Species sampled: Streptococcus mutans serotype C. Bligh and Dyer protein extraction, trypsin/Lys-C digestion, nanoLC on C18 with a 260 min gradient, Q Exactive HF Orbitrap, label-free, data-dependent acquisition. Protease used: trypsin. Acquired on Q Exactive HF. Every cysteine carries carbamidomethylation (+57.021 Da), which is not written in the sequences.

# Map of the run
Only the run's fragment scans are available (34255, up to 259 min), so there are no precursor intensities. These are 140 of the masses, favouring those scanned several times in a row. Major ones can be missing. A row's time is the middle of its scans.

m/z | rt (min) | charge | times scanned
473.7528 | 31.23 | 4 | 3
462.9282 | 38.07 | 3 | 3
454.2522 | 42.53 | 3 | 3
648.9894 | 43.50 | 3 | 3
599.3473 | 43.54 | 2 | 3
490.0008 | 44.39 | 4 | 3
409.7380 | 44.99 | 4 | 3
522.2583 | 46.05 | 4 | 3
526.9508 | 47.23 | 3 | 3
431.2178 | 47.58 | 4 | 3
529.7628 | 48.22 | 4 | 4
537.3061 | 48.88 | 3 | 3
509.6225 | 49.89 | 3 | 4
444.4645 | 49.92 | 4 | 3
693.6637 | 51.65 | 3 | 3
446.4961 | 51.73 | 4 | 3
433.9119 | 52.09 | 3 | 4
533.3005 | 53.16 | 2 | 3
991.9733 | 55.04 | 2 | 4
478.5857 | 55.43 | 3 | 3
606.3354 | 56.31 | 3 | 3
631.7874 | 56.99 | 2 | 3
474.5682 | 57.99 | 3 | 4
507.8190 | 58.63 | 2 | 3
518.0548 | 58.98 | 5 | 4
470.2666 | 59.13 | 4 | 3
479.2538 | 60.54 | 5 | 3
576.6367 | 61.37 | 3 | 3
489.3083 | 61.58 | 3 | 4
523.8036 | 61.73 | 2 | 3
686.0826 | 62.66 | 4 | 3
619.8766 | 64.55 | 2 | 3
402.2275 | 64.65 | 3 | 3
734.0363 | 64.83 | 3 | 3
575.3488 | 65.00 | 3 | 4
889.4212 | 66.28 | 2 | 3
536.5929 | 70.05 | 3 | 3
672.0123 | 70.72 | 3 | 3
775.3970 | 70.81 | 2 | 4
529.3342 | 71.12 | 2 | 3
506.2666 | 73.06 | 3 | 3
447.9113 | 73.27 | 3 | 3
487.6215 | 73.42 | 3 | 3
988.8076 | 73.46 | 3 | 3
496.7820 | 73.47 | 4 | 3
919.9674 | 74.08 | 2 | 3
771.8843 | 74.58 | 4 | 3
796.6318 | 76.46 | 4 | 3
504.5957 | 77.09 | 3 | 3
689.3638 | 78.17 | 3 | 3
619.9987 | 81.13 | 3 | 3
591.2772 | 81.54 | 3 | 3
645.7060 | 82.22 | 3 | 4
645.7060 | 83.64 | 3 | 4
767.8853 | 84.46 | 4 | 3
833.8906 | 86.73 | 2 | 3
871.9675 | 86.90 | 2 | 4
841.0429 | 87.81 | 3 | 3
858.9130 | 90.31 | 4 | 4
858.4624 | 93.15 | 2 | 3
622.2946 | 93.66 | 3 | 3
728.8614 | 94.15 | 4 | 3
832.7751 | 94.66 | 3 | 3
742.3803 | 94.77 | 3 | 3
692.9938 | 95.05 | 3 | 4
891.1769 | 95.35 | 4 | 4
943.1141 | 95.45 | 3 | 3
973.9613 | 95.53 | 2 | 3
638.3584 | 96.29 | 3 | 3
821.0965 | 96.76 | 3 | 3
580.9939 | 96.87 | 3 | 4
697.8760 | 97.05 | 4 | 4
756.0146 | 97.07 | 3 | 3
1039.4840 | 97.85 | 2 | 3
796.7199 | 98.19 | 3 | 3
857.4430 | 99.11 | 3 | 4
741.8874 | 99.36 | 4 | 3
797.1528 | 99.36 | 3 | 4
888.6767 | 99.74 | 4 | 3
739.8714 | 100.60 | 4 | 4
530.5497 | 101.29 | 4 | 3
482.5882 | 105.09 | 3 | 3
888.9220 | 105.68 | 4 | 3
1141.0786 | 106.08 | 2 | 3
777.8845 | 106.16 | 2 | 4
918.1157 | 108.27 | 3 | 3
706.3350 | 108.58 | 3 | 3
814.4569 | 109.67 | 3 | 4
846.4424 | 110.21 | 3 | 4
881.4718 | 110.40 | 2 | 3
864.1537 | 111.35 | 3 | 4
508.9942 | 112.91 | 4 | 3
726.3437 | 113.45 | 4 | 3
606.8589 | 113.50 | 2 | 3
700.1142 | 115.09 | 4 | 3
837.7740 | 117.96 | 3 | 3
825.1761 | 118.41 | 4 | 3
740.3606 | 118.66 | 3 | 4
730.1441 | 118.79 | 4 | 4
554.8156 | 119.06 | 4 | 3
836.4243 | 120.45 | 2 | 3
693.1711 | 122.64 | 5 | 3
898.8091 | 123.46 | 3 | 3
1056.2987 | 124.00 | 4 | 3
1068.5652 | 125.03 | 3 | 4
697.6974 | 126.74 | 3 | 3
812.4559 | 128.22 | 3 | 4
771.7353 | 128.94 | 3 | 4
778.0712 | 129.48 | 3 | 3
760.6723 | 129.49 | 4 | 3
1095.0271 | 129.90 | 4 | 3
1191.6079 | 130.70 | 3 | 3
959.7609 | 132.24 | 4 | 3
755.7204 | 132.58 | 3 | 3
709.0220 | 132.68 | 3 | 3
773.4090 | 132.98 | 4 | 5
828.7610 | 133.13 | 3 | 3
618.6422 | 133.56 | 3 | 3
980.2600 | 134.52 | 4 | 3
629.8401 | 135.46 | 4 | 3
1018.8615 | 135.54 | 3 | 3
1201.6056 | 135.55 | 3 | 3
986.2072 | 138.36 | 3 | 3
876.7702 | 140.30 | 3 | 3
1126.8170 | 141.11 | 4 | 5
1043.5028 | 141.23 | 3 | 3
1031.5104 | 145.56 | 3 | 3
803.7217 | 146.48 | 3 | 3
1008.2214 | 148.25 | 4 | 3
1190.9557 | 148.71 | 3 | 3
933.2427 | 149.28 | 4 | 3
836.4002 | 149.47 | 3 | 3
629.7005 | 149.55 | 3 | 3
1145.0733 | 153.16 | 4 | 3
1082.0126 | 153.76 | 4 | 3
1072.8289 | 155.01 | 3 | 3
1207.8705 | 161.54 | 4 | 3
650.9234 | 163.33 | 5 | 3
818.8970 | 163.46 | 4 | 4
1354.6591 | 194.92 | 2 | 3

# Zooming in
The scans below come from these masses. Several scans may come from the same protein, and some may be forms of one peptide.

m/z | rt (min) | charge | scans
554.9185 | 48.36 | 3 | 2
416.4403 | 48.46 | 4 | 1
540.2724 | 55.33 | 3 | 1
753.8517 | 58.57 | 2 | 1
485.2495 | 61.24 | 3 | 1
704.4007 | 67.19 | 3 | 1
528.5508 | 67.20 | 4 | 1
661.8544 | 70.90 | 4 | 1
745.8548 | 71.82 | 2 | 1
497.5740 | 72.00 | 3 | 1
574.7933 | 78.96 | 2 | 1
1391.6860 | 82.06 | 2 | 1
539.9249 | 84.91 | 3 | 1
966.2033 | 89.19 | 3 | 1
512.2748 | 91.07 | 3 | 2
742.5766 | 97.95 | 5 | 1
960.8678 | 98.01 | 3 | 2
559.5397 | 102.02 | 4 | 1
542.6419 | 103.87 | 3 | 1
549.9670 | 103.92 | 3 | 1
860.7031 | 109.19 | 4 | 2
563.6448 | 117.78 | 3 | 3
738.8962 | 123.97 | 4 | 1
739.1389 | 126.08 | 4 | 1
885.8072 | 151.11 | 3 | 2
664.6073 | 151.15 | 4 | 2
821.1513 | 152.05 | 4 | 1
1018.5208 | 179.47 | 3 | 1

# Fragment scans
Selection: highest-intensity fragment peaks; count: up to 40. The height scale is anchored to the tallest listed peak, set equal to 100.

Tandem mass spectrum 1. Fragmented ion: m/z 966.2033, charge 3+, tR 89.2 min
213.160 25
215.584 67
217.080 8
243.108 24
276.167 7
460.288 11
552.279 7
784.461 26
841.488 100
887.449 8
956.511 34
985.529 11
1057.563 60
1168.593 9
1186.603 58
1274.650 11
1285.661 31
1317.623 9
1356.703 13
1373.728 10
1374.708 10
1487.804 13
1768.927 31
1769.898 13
Annotation: 276.17 = y2; 460.29 = y4; 784.46 = y7; 841.49 = y8; 956.51 = y9; 1057.56 = y10; 1186.60 = y11; 1285.66 = y12; 1356.70 = y13; 1768.93 = y17; 213.16 = b2; 887.45 = b8; 1168.59 = y11-H2O; 217.08 = TD internal; 243.11 = QN internal
Assignment: VLTAQNIM[Oxidation]IKPLTTAVETDGPQVALTR
How sure: 90%
Lower-ranked matches: none

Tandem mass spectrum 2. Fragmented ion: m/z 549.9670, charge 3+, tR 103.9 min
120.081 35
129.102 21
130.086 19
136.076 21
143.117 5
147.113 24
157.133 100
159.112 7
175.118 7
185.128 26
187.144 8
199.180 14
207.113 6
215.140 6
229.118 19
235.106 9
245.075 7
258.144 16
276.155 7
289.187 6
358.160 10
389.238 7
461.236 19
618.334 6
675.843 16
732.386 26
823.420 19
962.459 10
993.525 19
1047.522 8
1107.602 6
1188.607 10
Annotation: no assignments
Assignment: none found

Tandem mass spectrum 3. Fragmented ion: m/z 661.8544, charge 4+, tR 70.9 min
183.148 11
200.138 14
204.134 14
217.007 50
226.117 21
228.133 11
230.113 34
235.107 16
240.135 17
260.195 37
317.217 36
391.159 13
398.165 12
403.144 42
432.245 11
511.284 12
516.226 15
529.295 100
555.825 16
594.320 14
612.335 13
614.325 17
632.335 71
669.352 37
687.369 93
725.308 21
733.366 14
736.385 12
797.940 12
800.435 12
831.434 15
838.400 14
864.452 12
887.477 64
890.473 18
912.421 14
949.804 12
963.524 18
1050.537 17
Annotation: 260.20 = y2; 317.22 = y3; 432.25 = y4; 529.30 = y5; 687.37 = y7; 887.48 = y9; 1050.54 = y10; 391.16 = b3; 632.34 = b5; 797.94 = b14^2+; 612.34 = y6-H2O; 669.35 = y7-H2O; 614.33 = b5-H2O; 235.11 = a2; 200.14 = QV-CO internal; 226.12 = PQ internal; 228.13 = QV internal; 398.17 = PQGD internal
Assignment: FDQKLPQGDKPLQVYSLGTPN[Deamidated]GLK
How sure: 90%
Lower-ranked matches: none

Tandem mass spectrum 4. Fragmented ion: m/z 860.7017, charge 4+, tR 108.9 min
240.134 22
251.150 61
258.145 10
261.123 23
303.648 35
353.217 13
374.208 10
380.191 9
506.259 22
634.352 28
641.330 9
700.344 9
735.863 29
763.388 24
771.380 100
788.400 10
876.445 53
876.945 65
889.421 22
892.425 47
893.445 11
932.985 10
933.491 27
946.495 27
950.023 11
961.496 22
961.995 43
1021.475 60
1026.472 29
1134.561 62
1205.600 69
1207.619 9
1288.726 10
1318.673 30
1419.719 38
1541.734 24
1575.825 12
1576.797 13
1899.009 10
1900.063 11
Annotation: 506.26 = y5; 634.35 = y6; 763.39 = y7; 892.43 = y8; 1021.48 = y9; 1134.56 = y10; 1205.60 = y11; 1318.67 = y12; 1419.72 = y13; 1575.83 = y15; 788.40 = y15^2+; 1899.01 = y18; 950.02 = y18^2+; 251.15 = b2; 380.19 = b3; 889.42 = b7; 1026.47 = b8; 700.34 = b11^2+; 735.86 = b12^2+; 1541.73 = b13; 771.38 = b13^2+; 876.45 = b15^2+; 932.99 = b16^2+; 961.50 = b17^2+; 641.33 = b17^3+; 240.13 = AAP internal; 258.15 = EK internal; 261.12 = PY internal; 353.22 = IAAP internal; 374.21 = PYI internal; 876.95 = b15^2+ 13C; 962.00 = b17^2+ 13C
Assignment: HLEFFNTHPYIAAPILGVTLALEEEKSNGTK
How sure: 99%
Lower-ranked matches: none

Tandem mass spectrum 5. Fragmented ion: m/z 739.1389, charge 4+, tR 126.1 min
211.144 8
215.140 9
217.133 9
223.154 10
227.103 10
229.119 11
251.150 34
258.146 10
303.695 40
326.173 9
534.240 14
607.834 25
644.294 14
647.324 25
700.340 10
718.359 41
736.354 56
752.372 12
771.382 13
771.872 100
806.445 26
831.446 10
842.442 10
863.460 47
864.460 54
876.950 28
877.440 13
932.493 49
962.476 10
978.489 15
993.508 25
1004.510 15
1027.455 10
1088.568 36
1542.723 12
Annotation: 534.24 = y4; 647.32 = y5; 718.36 = y6; 831.45 = y7; 932.49 = y8; 251.15 = b2; 1027.46 = b8; 644.29 = b10^2+; 736.35 = b12^2+; 1542.72 = b13; 771.87 = b13^2+; 258.15 = y2-H2O; 223.15 = a2; 211.14 = PI internal; 215.14 = TL internal
Assignment: HLEFFN[Deamidated]THPYIAAPILGVTLALEEEK
How sure: 80%
Lower-ranked matches: none

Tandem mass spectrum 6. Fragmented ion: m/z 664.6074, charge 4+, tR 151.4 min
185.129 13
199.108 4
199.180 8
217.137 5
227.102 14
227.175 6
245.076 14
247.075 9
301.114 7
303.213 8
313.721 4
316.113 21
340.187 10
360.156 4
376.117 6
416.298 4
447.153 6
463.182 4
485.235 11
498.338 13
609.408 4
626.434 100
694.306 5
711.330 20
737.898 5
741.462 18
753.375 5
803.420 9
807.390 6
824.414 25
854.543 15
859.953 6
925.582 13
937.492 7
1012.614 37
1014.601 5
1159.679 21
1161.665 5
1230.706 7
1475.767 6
Annotation: 303.21 = y2; 416.30 = y3; 626.43 = y5; 313.72 = y5^2+; 741.46 = y6; 854.54 = y7; 925.58 = y8; 1012.61 = y9; 1159.68 = y10; 1230.71 = y11; 737.90 = y13^2+; 803.42 = y14^2+; 859.95 = y15^2+; 185.13 = b2; 485.24 = b5; 711.33 = b7; 824.41 = b8; 937.49 = b9; 609.41 = y5-NH3; 694.31 = b7-NH3; 807.39 = b8-NH3; 199.11 = PE-CO internal; 199.18 = IL-CO internal; 227.10 = PE internal; 227.18 = IL internal; 245.08 = DE internal; 247.08 = MD internal; 301.11 = AND internal; 316.11 = DEA internal; 340.19 = PEI internal; 360.16 = LMD internal; 376.12 = MDE internal; 447.15 = MDEA internal; 463.18 = DEAF internal
Assignment: ALANDPEILLMDEAFSALDPLIRK
How sure: 99%
Lower-ranked matches: none

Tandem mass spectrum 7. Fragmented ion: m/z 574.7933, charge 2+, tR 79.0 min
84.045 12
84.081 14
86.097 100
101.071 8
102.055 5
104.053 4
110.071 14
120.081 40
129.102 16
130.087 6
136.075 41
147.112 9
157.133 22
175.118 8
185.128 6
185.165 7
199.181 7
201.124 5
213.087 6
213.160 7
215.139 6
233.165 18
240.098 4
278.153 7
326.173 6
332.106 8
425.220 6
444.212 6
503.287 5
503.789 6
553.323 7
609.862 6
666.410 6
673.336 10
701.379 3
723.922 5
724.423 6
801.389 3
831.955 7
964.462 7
Annotation: 147.11 = y1; 278.15 = y2; 425.22 = y3; 673.34 = y5; 801.39 = y6; 964.46 = y7; 185.13 = b2; 129.10 = y1-H2O; 130.09 = y1-NH3; 157.13 = a2; 84.05 = Q-NH3 immonium; 84.08 = K-NH3 immonium; 86.10 = L/I immonium; 101.07 = Q immonium; 104.05 = M immonium; 120.08 = F immonium; 136.08 = Y immonium
Assignment: ALYQTFFMK
How sure: 99%
Lower-ranked matches: none

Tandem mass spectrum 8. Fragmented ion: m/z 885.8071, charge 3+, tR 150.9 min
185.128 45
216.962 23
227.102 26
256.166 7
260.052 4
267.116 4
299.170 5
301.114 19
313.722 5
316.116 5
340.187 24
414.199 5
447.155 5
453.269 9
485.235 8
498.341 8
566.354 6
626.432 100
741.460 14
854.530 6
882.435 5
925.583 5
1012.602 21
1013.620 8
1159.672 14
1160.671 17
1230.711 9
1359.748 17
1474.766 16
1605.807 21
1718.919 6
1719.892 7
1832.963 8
Same neutral mass as scan 6, at another charge. Recurring here: that scan's y5, y5^2+, y6, y7, y8, y9, y10 and y11.
Annotation: 626.43 = y5; 313.72 = y5^2+; 741.46 = y6; 854.53 = y7; 925.58 = y8; 1012.60 = y9; 1159.67 = y10; 1230.71 = y11; 1359.75 = y12; 1474.77 = y13; 1605.81 = y14; 1718.92 = y15; 185.13 = b2; 256.17 = b3; 485.24 = b5; 227.10 = PE internal; 299.17 = LAN internal; 301.11 = AND internal; 340.19 = PEI internal; 414.20 = LAND internal; 447.16 = MDEA internal; 453.27 = PEIL internal; 566.35 = PEILL internal; 1160.67 = y10 13C
Assignment: ALANDPEILLMDEAFSALDPLIRK
How sure: 99%
Lower-ranked matches: none

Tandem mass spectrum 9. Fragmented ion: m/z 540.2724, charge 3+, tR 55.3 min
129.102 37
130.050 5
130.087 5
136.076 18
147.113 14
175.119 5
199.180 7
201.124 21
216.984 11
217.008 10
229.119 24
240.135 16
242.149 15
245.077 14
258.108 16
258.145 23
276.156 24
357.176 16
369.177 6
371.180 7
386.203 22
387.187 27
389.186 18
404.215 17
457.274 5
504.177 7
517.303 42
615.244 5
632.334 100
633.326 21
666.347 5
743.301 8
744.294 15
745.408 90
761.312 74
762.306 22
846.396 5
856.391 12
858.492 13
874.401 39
Annotation: 147.11 = y1; 276.16 = y2; 404.22 = y3; 517.30 = y4; 632.33 = y5; 745.41 = y6; 858.49 = y7; 258.15 = b2; 389.19 = b3; 761.31 = b6; 874.40 = b7; 129.10 = y1-H2O; 130.09 = y1-NH3; 386.20 = y3-H2O; 387.19 = y3-NH3; 240.14 = b2-H2O; 371.18 = b3-H2O; 615.24 = b5-NH3; 743.30 = b6-H2O; 744.29 = b6-NH3; 856.39 = b7-H2O; 201.12 = LD-CO internal; 229.12 = LD internal; 242.15 = LQ internal; 245.08 = DE internal; 258.11 = QE internal; 357.18 = DLQ internal; 504.18 = EMQD internal
Assignment: KEMQDELLDLQEK
How sure: 99%
Lower-ranked matches: none

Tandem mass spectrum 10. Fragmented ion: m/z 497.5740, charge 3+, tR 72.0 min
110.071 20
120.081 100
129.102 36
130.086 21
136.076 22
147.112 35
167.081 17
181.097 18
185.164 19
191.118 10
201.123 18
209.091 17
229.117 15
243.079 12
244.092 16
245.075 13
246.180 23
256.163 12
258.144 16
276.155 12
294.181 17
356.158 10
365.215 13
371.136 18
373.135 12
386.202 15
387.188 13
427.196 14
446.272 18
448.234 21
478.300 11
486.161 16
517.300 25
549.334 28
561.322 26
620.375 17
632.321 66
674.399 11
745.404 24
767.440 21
Compared with scan 9, this peptide measures about 128.10 Da lighter. The peaks in common include that scan's y1, y2, y4, y5 and y6.
Annotation: 147.11 = y1; 276.16 = y2; 517.30 = y4; 632.32 = y5; 745.40 = y6; 129.10 = y1-H2O; 130.09 = y1-NH3; 258.14 = y2-H2O; 386.20 = y3-H2O; 387.19 = y3-NH3; 243.08 = b2-H2O; 371.14 = b3-H2O; 486.16 = b4-H2O; 373.14 = QDE internal
Assignment: EMQDELLDLQEK
How sure: 90%
Lower-ranked matches: none

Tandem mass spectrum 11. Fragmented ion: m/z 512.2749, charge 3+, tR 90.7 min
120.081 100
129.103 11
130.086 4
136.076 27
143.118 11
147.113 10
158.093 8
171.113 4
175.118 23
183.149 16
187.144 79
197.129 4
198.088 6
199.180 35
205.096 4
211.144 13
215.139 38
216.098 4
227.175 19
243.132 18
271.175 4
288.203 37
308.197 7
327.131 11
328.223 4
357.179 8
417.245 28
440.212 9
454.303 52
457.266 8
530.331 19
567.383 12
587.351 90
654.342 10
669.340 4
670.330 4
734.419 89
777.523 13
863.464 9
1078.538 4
Annotation: 175.12 = y1; 288.20 = y2; 417.25 = y3; 530.33 = y4; 587.35 = y5; 734.42 = y6; 863.46 = y7; 215.14 = b2; 328.22 = b3; 457.27 = b4; 158.09 = y1-NH3; 271.18 = y2-NH3; 197.13 = b2-H2O; 654.34 = b6-H2O; 187.14 = a2; 143.12 = GL-CO internal; 171.11 = GL internal; 198.09 = NT-H2O internal; 199.18 = IL-CO internal; 205.10 = FG internal; 216.10 = NT internal; 227.18 = IL internal; 243.13 = LE internal; 357.18 = LEN internal; 120.08 = F immonium
Assignment: TILENTEFGLELR
How sure: 99%
Lower-ranked matches: none

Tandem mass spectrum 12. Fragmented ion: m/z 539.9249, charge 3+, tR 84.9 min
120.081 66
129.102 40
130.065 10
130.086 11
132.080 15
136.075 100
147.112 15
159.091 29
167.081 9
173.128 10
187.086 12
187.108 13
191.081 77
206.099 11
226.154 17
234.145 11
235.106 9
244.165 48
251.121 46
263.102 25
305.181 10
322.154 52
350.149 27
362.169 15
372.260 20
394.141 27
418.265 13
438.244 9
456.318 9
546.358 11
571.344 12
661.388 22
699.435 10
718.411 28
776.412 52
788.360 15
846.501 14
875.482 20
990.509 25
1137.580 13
Annotation: 147.11 = y1; 234.15 = y2; 305.18 = y3; 418.27 = y4; 546.36 = y5; 661.39 = y6; 776.41 = y7; 875.48 = y8; 438.24 = y8^2+; 990.51 = y9; 1137.58 = y10; 350.15 = b2; 129.10 = y1-H2O; 130.09 = y1-NH3; 322.15 = a2; 235.11 = FD-CO internal; 263.10 = FD internal; 362.17 = FDV internal; 394.14 = MFD internal; 120.08 = F immonium; 136.08 = Y immonium; 159.09 = W immonium
Assignment: YWMFDVN[Deamidated]DKLASK
How sure: 99%
Lower-ranked matches: none

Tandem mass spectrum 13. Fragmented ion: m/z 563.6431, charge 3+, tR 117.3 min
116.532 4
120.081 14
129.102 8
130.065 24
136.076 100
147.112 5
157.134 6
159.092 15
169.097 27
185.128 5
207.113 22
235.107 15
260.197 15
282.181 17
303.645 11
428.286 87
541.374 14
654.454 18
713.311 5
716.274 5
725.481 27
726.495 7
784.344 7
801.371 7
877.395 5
Annotation: 147.11 = y1; 260.20 = y2; 428.29 = y4; 541.37 = y5; 654.45 = y6; 801.37 = b7; 129.10 = y1-H2O; 713.31 = b6-NH3; 784.34 = b7-NH3; 157.13 = AL-CO internal; 169.10 = PA internal; 185.13 = AL internal; 207.11 = AY-CO internal; 235.11 = AY internal; 282.18 = IPA internal; 136.08 = Y immonium; 159.09 = W immonium
Assignment: MQNLGWAYALIPAIK
How sure: 99%
Lower-ranked matches: none

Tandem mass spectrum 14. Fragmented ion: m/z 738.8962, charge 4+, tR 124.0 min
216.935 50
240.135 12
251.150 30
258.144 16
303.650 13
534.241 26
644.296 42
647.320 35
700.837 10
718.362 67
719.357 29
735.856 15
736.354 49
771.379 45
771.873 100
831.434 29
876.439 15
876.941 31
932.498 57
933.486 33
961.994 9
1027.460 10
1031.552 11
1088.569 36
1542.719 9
Against scan 4, this peptide measures about 487.22 Da lighter. Recurring here: that scan's b2, b12^2+, b13^2+ and b15^2+. Shifted by that mass: that scan's y9 to 534.24 (y4 here), y11 to 718.36 (y6 here), y12 to 831.43 (y7 here), y13 to 932.50 (y8 here).
Annotation: 534.24 = y4; 647.32 = y5; 718.36 = y6; 831.43 = y7; 932.50 = y8; 1031.55 = y9; 1088.57 = y10; 251.15 = b2; 735.86 = b12^2+; 771.38 = b13^2+; 876.44 = b15^2+; 258.14 = y2-H2O; 876.94 = b15^2+ 13C
Assignment: HLEFFNTHPYIAAPILGVTLALEEEK
How sure: 90%
Lower-ranked matches: none

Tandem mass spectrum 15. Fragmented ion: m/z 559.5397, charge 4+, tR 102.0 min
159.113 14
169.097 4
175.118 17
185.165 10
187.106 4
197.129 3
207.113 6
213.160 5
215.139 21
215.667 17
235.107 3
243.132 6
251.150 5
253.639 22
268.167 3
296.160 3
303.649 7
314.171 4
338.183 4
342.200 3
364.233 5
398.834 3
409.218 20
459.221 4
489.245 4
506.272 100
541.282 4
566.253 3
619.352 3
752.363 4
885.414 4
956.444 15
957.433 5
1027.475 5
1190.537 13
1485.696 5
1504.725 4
Annotation: 175.12 = y1; 338.18 = y2; 409.22 = y3; 506.27 = y4; 253.64 = y4^2+; 619.35 = y5; 243.13 = b2; 314.17 = b3; 752.36 = b7; 489.25 = y4-NH3; 296.16 = b3-H2O; 459.22 = b4-H2O; 1485.70 = b14-H2O; 215.14 = a2; 159.11 = SV-CO internal; 169.10 = PA internal; 185.17 = VL-CO internal; 187.11 = SV internal; 207.11 = AY-CO internal; 213.16 = VL internal; 235.11 = AY internal; 251.15 = LH internal
Assignment: ELAYAGFSVLHDEALIPAYR
How sure: 90%
Lower-ranked matches: none

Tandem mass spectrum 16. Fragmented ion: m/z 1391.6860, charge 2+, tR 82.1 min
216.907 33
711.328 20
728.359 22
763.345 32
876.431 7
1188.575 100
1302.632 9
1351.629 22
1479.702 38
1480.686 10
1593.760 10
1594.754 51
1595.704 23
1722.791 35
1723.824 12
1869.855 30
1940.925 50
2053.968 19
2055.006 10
Annotation: 763.35 = y7; 876.43 = y8; 1188.58 = y11; 1351.63 = y12; 1479.70 = y13; 1594.75 = y14; 1722.79 = y15; 1869.86 = y16; 1940.93 = y17; 2053.97 = y18; 728.36 = b7; 1593.76 = b14; 711.33 = b7-NH3
Assignment: ALDNSNLLAFKDQYPSQLSGGMQQR via the M+1 peak
How sure: 90%
Lower-ranked matches: none

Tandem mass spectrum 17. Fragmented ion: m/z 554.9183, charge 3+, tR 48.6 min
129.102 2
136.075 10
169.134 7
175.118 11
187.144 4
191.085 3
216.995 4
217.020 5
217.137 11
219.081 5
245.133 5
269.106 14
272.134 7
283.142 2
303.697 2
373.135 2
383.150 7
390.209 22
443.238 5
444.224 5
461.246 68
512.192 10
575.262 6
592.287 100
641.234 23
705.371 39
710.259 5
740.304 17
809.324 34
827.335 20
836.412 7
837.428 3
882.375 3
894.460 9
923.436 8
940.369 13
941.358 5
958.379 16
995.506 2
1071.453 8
Annotation: 175.12 = y1; 390.21 = y3; 461.25 = y4; 592.29 = y5; 705.37 = y6; 836.41 = y7; 923.44 = y8; 269.11 = b2; 383.15 = b3; 512.19 = b4; 641.23 = b5; 740.30 = b6; 827.34 = b7; 958.38 = b8; 1071.45 = b9; 272.13 = y2-NH3; 443.24 = y4-H2O; 444.22 = y4-NH3; 575.26 = y5-NH3; 809.32 = b7-H2O; 940.37 = b8-H2O; 191.09 = SM-CO internal; 217.14 = ML-CO internal; 219.08 = SM internal; 245.13 = ML internal; 373.14 = NEE internal
Assignment: MHNEEVSMLMATNR
How sure: 99%
Lower-ranked matches: none

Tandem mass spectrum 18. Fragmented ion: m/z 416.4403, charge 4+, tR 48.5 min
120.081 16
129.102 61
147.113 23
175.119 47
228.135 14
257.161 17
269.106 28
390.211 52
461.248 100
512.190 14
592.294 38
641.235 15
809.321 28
The same neutral mass as scan 17, in a different charge state and at about the same time. Shared peaks include scan 17's b2, b4, b5, y1, y3, y4 and y5.
Annotation: 175.12 = y1; 390.21 = y3; 461.25 = y4; 592.29 = y5; 269.11 = b2; 512.19 = b4; 641.24 = b5; 809.32 = b7-H2O
Assignment: MHNEEVSMLMATNR
How sure: 99%
Lower-ranked matches: none

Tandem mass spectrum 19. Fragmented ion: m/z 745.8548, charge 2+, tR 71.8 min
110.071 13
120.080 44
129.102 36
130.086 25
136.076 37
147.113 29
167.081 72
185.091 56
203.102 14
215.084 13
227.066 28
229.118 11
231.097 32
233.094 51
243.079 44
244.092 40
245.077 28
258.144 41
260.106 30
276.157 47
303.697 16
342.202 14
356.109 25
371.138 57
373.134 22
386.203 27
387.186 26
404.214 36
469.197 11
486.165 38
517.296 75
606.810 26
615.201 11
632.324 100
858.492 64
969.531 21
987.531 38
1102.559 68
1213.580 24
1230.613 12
The same neutral mass as scan 10, at another charge and at about the same time. Shared peaks include scan 10's y1, y2, y4 and y5.
Annotation: 147.11 = y1; 276.16 = y2; 404.21 = y3; 517.30 = y4; 632.32 = y5; 858.49 = y7; 987.53 = y8; 1102.56 = y9; 1230.61 = y10; 129.10 = y1-H2O; 130.09 = y1-NH3; 258.14 = y2-H2O; 386.20 = y3-H2O; 387.19 = y3-NH3; 969.53 = y8-H2O; 1213.58 = y10-NH3; 606.81 = y10-H2O^2+; 243.08 = b2-H2O; 371.14 = b3-H2O; 486.17 = b4-H2O; 615.20 = b5-H2O; 233.09 = a2; 227.07 = DE-H2O internal; 229.12 = LD internal; 244.09 = QD internal; 245.08 = DE internal; 260.11 = MQ internal; 342.20 = LLD internal; 373.13 = QDE internal
Assignment: EMQDELLDLQEK
How sure: 99%
Lower-ranked matches: none

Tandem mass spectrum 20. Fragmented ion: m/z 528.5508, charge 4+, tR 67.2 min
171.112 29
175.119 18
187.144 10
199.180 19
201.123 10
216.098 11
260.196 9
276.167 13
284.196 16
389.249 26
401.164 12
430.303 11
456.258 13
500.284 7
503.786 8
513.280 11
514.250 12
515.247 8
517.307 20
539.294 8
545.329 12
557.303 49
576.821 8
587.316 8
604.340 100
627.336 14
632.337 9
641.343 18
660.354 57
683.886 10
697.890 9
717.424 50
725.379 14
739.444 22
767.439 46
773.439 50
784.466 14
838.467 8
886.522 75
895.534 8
Annotation: 175.12 = y1; 276.17 = y2; 389.25 = y3; 517.31 = y4; 604.34 = y5; 717.42 = y6; 456.26 = b4; 557.30 = b5; 767.44 = b7; 895.53 = b8; 576.82 = b10^2+; 641.34 = b11^2+; 697.89 = b12^2+; 500.28 = y4-NH3; 587.32 = y5-NH3; 539.29 = b5-H2O; 503.79 = b9-H2O^2+; 632.34 = b11-H2O^2+; 739.44 = a7; 201.12 = IS internal; 216.10 = SQ internal; 515.25 = KEQE internal; 725.38 = PIKEQE internal
Assignment: GRELTPIKEQEIISQLTR
How sure: 99%
Lower-ranked matches: none
Likely co-fragmented peptide: AVLIDDGLIK, charge 2, m/z 528.82; its peaks: 171.11 = b2; 260.20 = y2; 284.20 = b3; 430.30 = y4; 545.33 = y5; 627.34 = b6; 660.35 = y6; 773.44 = y7; 886.52 = y8

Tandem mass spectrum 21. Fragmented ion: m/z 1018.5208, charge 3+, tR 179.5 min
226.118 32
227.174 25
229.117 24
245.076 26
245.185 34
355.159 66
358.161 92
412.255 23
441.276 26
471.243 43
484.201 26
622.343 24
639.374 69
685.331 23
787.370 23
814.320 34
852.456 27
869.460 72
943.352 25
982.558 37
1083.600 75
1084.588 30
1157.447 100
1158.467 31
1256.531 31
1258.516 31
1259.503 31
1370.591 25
Annotation: 245.19 = y2; 412.26 = b5; 639.37 = b7; 869.46 = b9; 982.56 = b10; 1083.60 = b11; 227.17 = y2-H2O; 471.24 = y4-H2O; 852.46 = b9-NH3; 355.16 = PQE internal; 358.16 = IED internal; 484.20 = PQEE internal
Assignment: AVAGINITEITPQEESQDEVDVLIEDLL
How sure: 60%
Lower-ranked matches: none

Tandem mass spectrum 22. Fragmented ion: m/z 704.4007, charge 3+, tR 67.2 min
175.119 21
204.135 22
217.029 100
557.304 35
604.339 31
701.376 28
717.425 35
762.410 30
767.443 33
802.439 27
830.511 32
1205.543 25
The same neutral mass as scan 20, at another charge and at about the same time. Recurring here: scan 20's b5, b7, y1, y5 and y6.
Annotation: 175.12 = y1; 604.34 = y5; 717.43 = y6; 830.51 = y7; 557.30 = b5; 767.44 = b7
Assignment: GRELTPIKEQEIISQLTR
How sure: 90%
Lower-ranked matches: none

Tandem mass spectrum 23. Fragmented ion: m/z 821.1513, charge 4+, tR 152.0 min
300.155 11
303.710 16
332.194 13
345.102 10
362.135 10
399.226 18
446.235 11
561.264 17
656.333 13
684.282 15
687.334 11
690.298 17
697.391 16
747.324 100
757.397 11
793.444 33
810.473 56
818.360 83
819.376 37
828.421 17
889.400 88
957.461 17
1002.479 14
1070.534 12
Annotation: 332.19 = y3; 446.24 = y4; 561.26 = y5; 690.30 = y6; 747.32 = y7; 818.36 = y8; 889.40 = y9; 1002.48 = y10; 399.23 = b4; 697.39 = b7; 810.47 = b8; 793.44 = b8-NH3; 300.16 = DLA internal; 345.10 = DND internal; 684.28 = PIEDND internal
Assignment: AIVDLANLPIEDNDFLYDTFLAAGEDNNAK
How sure: 90%
Lower-ranked matches: none

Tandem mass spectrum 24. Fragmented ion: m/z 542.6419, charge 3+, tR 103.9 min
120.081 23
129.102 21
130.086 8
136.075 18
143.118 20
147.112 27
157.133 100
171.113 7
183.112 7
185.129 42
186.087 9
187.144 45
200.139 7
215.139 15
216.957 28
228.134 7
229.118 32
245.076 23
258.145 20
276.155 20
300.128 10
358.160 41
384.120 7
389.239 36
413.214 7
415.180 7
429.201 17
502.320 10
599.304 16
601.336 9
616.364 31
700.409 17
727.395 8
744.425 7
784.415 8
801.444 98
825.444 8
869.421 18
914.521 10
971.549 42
Annotation: 147.11 = y1; 276.16 = y2; 389.24 = y3; 502.32 = y4; 616.36 = y5; 744.43 = y6; 801.44 = y7; 914.52 = y8; 971.55 = y9; 185.13 = b2; 129.10 = y1-H2O; 130.09 = y1-NH3; 258.15 = y2-H2O; 727.40 = y6-NH3; 784.42 = y7-NH3; 157.13 = a2; 143.12 = LG-CO internal; 171.11 = LG internal; 186.09 = GQ internal; 200.14 = NI-CO internal; 228.13 = NI internal; 229.12 = ID internal; 245.08 = DE internal; 300.13 = GQN internal; 358.16 = IDE internal; 413.21 = LGQN internal; 415.18 = DELG internal
Assignment: AIIDELGLGQNILEK
How sure: 99%
Lower-ranked matches: none

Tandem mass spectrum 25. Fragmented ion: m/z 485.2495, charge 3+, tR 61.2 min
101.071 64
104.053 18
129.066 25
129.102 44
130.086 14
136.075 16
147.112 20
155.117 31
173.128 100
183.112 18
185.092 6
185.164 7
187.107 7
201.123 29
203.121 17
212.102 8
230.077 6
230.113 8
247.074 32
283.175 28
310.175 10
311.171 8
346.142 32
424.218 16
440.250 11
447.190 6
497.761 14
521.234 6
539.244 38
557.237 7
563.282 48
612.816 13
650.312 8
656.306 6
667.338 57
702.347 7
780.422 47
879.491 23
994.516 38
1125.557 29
Annotation: 147.11 = y1; 310.18 = y2; 424.22 = y3; 539.24 = y4; 667.34 = y5; 780.42 = y6; 879.49 = y7; 440.25 = y7^2+; 994.52 = y8; 497.76 = y8^2+; 1125.56 = y9; 563.28 = y9^2+; 612.82 = y10^2+; 129.07 = b2; 230.11 = b3; 129.10 = y1-H2O; 130.09 = y1-NH3; 521.23 = y4-H2O; 650.31 = y5-NH3; 212.10 = b3-H2O; 311.17 = b4-H2O; 557.24 = b6-H2O; 656.31 = b7-H2O; 101.07 = a2; 173.13 = TV-CO internal; 183.11 = TV-H2O internal; 201.12 = TV internal; 230.08 = DN internal; 247.07 = MD internal; 346.14 = VMD internal; 447.19 = TVMD internal; 104.05 = M immonium; 136.08 = Y immonium
Assignment: GATVMDVLKDNYK
How sure: 99%
Lower-ranked matches: none

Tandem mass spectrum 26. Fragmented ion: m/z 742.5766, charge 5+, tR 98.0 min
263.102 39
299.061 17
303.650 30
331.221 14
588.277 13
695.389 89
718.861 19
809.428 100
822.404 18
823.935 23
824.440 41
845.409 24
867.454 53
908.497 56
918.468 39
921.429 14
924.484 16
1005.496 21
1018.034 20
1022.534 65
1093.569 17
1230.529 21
Annotation: 331.22 = y2; 718.86 = y13^2+; 823.94 = y15^2+; 867.45 = y16^2+; 1018.03 = y19^2+; 1230.53 = b11-H2O; 824.44 = y15^2+ 13C
Assignment: TQIEM[Oxidation]LQEDGSIAELSTLSPLVHTLSGTTHGDRR
How sure: 60%
Lower-ranked matches: none

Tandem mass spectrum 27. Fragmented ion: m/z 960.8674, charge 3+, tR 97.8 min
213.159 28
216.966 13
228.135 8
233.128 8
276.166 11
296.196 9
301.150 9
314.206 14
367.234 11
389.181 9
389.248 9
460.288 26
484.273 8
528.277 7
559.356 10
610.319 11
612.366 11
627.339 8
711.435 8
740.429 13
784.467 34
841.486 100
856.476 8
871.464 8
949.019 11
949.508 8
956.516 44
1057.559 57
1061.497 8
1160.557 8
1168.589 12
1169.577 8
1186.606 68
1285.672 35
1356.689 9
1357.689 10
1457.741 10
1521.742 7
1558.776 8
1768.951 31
Compared with scan 1, the neutral mass is about 16.01 Da lighter. The peaks in common include that scan's y4, y7, y8, y9, y10, y11, y12 and y17.
Annotation: 276.17 = y2; 389.25 = y3; 460.29 = y4; 559.36 = y5; 784.47 = y7; 841.49 = y8; 956.52 = y9; 1057.56 = y10; 1186.61 = y11; 1285.67 = y12; 1457.74 = y14; 1768.95 = y17; 949.02 = y18^2+; 213.16 = b2; 314.21 = b3; 627.34 = b6; 740.43 = b7; 871.46 = b8; 1168.59 = y11-H2O; 1169.58 = y11-NH3; 296.20 = b3-H2O; 367.23 = b4-H2O; 610.32 = b6-NH3; 228.14 = NI internal; 301.15 = TAQ internal; 484.27 = PLTTA internal
Assignment: VLTAQNIMIKPLTTAVETDGPQVALTR
How sure: 99%
Lower-ranked matches: none

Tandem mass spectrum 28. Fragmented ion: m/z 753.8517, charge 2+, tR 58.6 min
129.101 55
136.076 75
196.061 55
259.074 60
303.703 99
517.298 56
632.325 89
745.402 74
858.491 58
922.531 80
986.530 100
Compared with scan 10, the neutral mass is about 15.99 Da heavier. The peaks in common include scan 10's y4, y5 and y6.
Annotation: 517.30 = y4; 632.33 = y5; 745.40 = y6; 858.49 = y7; 129.10 = y1-H2O; 259.07 = b2-H2O
Assignment: EM[Oxidation]QDELLDLQEK
How sure: 90%
Lower-ranked matches: none

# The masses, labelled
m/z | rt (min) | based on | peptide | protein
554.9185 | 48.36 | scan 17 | MHNEEVSMLMATNR | Quaternary amine transport ATP-binding protein (A0AAX1K3U8)
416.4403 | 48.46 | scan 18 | MHNEEVSMLMATNR | Quaternary amine transport ATP-binding protein (A0AAX1K3U8)
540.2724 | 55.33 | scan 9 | KEMQDELLDLQEK | Quaternary amine transport ATP-binding protein (A0AAX1K3U8)
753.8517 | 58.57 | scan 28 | EM[Oxidation]QDELLDLQEK | Quaternary amine transport ATP-binding protein (A0AAX1K3U8)
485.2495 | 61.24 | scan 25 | GATVMDVLKDNYK | DUF4430 domain-containing protein (A0AAX1K5N0)
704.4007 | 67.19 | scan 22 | GRELTPIKEQEIISQLTR | akh
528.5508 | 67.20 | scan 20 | GRELTPIKEQEIISQLTR | akh
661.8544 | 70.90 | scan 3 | FDQKLPQGDKPLQVYSLGTPN[Deamidated]GLK | SMU_1296
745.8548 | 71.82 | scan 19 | EMQDELLDLQEK | Quaternary amine transport ATP-binding protein (A0AAX1K3U8)
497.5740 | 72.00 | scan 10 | EMQDELLDLQEK | Quaternary amine transport ATP-binding protein (A0AAX1K3U8)
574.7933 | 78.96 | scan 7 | ALYQTFFMK | akh
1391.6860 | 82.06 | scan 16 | ALDNSNLLAFKDQYPSQLSGGMQQR via the M+1 peak | Quaternary amine transport ATP-binding protein (A0AAX1K3U8)
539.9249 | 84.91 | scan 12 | YWMFDVN[Deamidated]DKLASK | DUF4430 domain-containing protein (A0AAX1K5N0)
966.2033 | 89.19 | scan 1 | VLTAQNIM[Oxidation]IKPLTTAVETDGPQVALTR | Quaternary amine transport ATP-binding protein (A0AAX1K3U8)
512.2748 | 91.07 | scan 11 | TILENTEFGLELR | Quaternary amine transport ATP-binding protein (A0AAX1K3U8)
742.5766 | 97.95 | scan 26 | TQIEM[Oxidation]LQEDGSIAELSTLSPLVHTLSGTTHGDRR (uncertain) | HD/PDEase domain-containing protein (Q8DV05), if the peptide is right
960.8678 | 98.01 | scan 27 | VLTAQNIMIKPLTTAVETDGPQVALTR | Quaternary amine transport ATP-binding protein (A0AAX1K3U8)
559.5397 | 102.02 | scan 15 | ELAYAGFSVLHDEALIPAYR | akh
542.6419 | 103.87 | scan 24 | AIIDELGLGQNILEK | akh
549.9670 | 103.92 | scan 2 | unknown | -
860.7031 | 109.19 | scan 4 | HLEFFNTHPYIAAPILGVTLALEEEKSNGTK | PTS mannose/fructose/sorbose transporter family subunit IID (A0AAX1K2R3)
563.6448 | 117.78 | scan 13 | MQNLGWAYALIPAIK | PTS mannose/fructose/sorbose transporter family subunit IID (A0AAX1K2R3)
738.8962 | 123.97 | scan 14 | HLEFFNTHPYIAAPILGVTLALEEEK | PTS mannose/fructose/sorbose transporter family subunit IID (A0AAX1K2R3)
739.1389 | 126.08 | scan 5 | HLEFFN[Deamidated]THPYIAAPILGVTLALEEEK (uncertain) | PTS mannose/fructose/sorbose transporter family subunit IID (A0AAX1K2R3), if the peptide is right
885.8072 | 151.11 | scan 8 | ALANDPEILLMDEAFSALDPLIRK | Quaternary amine transport ATP-binding protein (A0AAX1K3U8)
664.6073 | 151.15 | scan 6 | ALANDPEILLMDEAFSALDPLIRK | Quaternary amine transport ATP-binding protein (A0AAX1K3U8)
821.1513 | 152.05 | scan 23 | AIVDLANLPIEDNDFLYDTFLAAGEDNNAK | akh
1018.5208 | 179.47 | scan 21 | AVAGINITEITPQEESQDEVDVLIEDLL (uncertain) | thiI, if the peptide is right

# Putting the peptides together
- Scans 1, 6, 8, 9, 10, 11, 16, 17, 18, 19, 27 and 28: 7 peptides of Quaternary amine transport ATP-binding protein (IGS65_002935, A0AAX1K3U8). These scans cover residues 121-133, 147-171, 177-212 and 272-312 of its 402 residues.
- Scans 4, 13 and 14: 3 peptides of PTS mannose/fructose/sorbose transporter family subunit IID (IGS65_009085, A0AAX1K2R3). These scans cover residues 31-45 and 61-91 of its 308 residues. Scan 5 may belong here too.
- Scans 7, 15, 20, 22, 23 and 24: 5 peptides of Aspartokinase (akh, Q8DSM8). These scans cover residues 78-92, 96-125, 248-267, 354-371 and 442-450 of its 452 residues.
- Scans 12 and 25: 2 peptides of DUF4430 domain-containing protein (IGS65_004505, A0AAX1K5N0). These scans cover residues 58-70 and 93-105 of its 129 residues.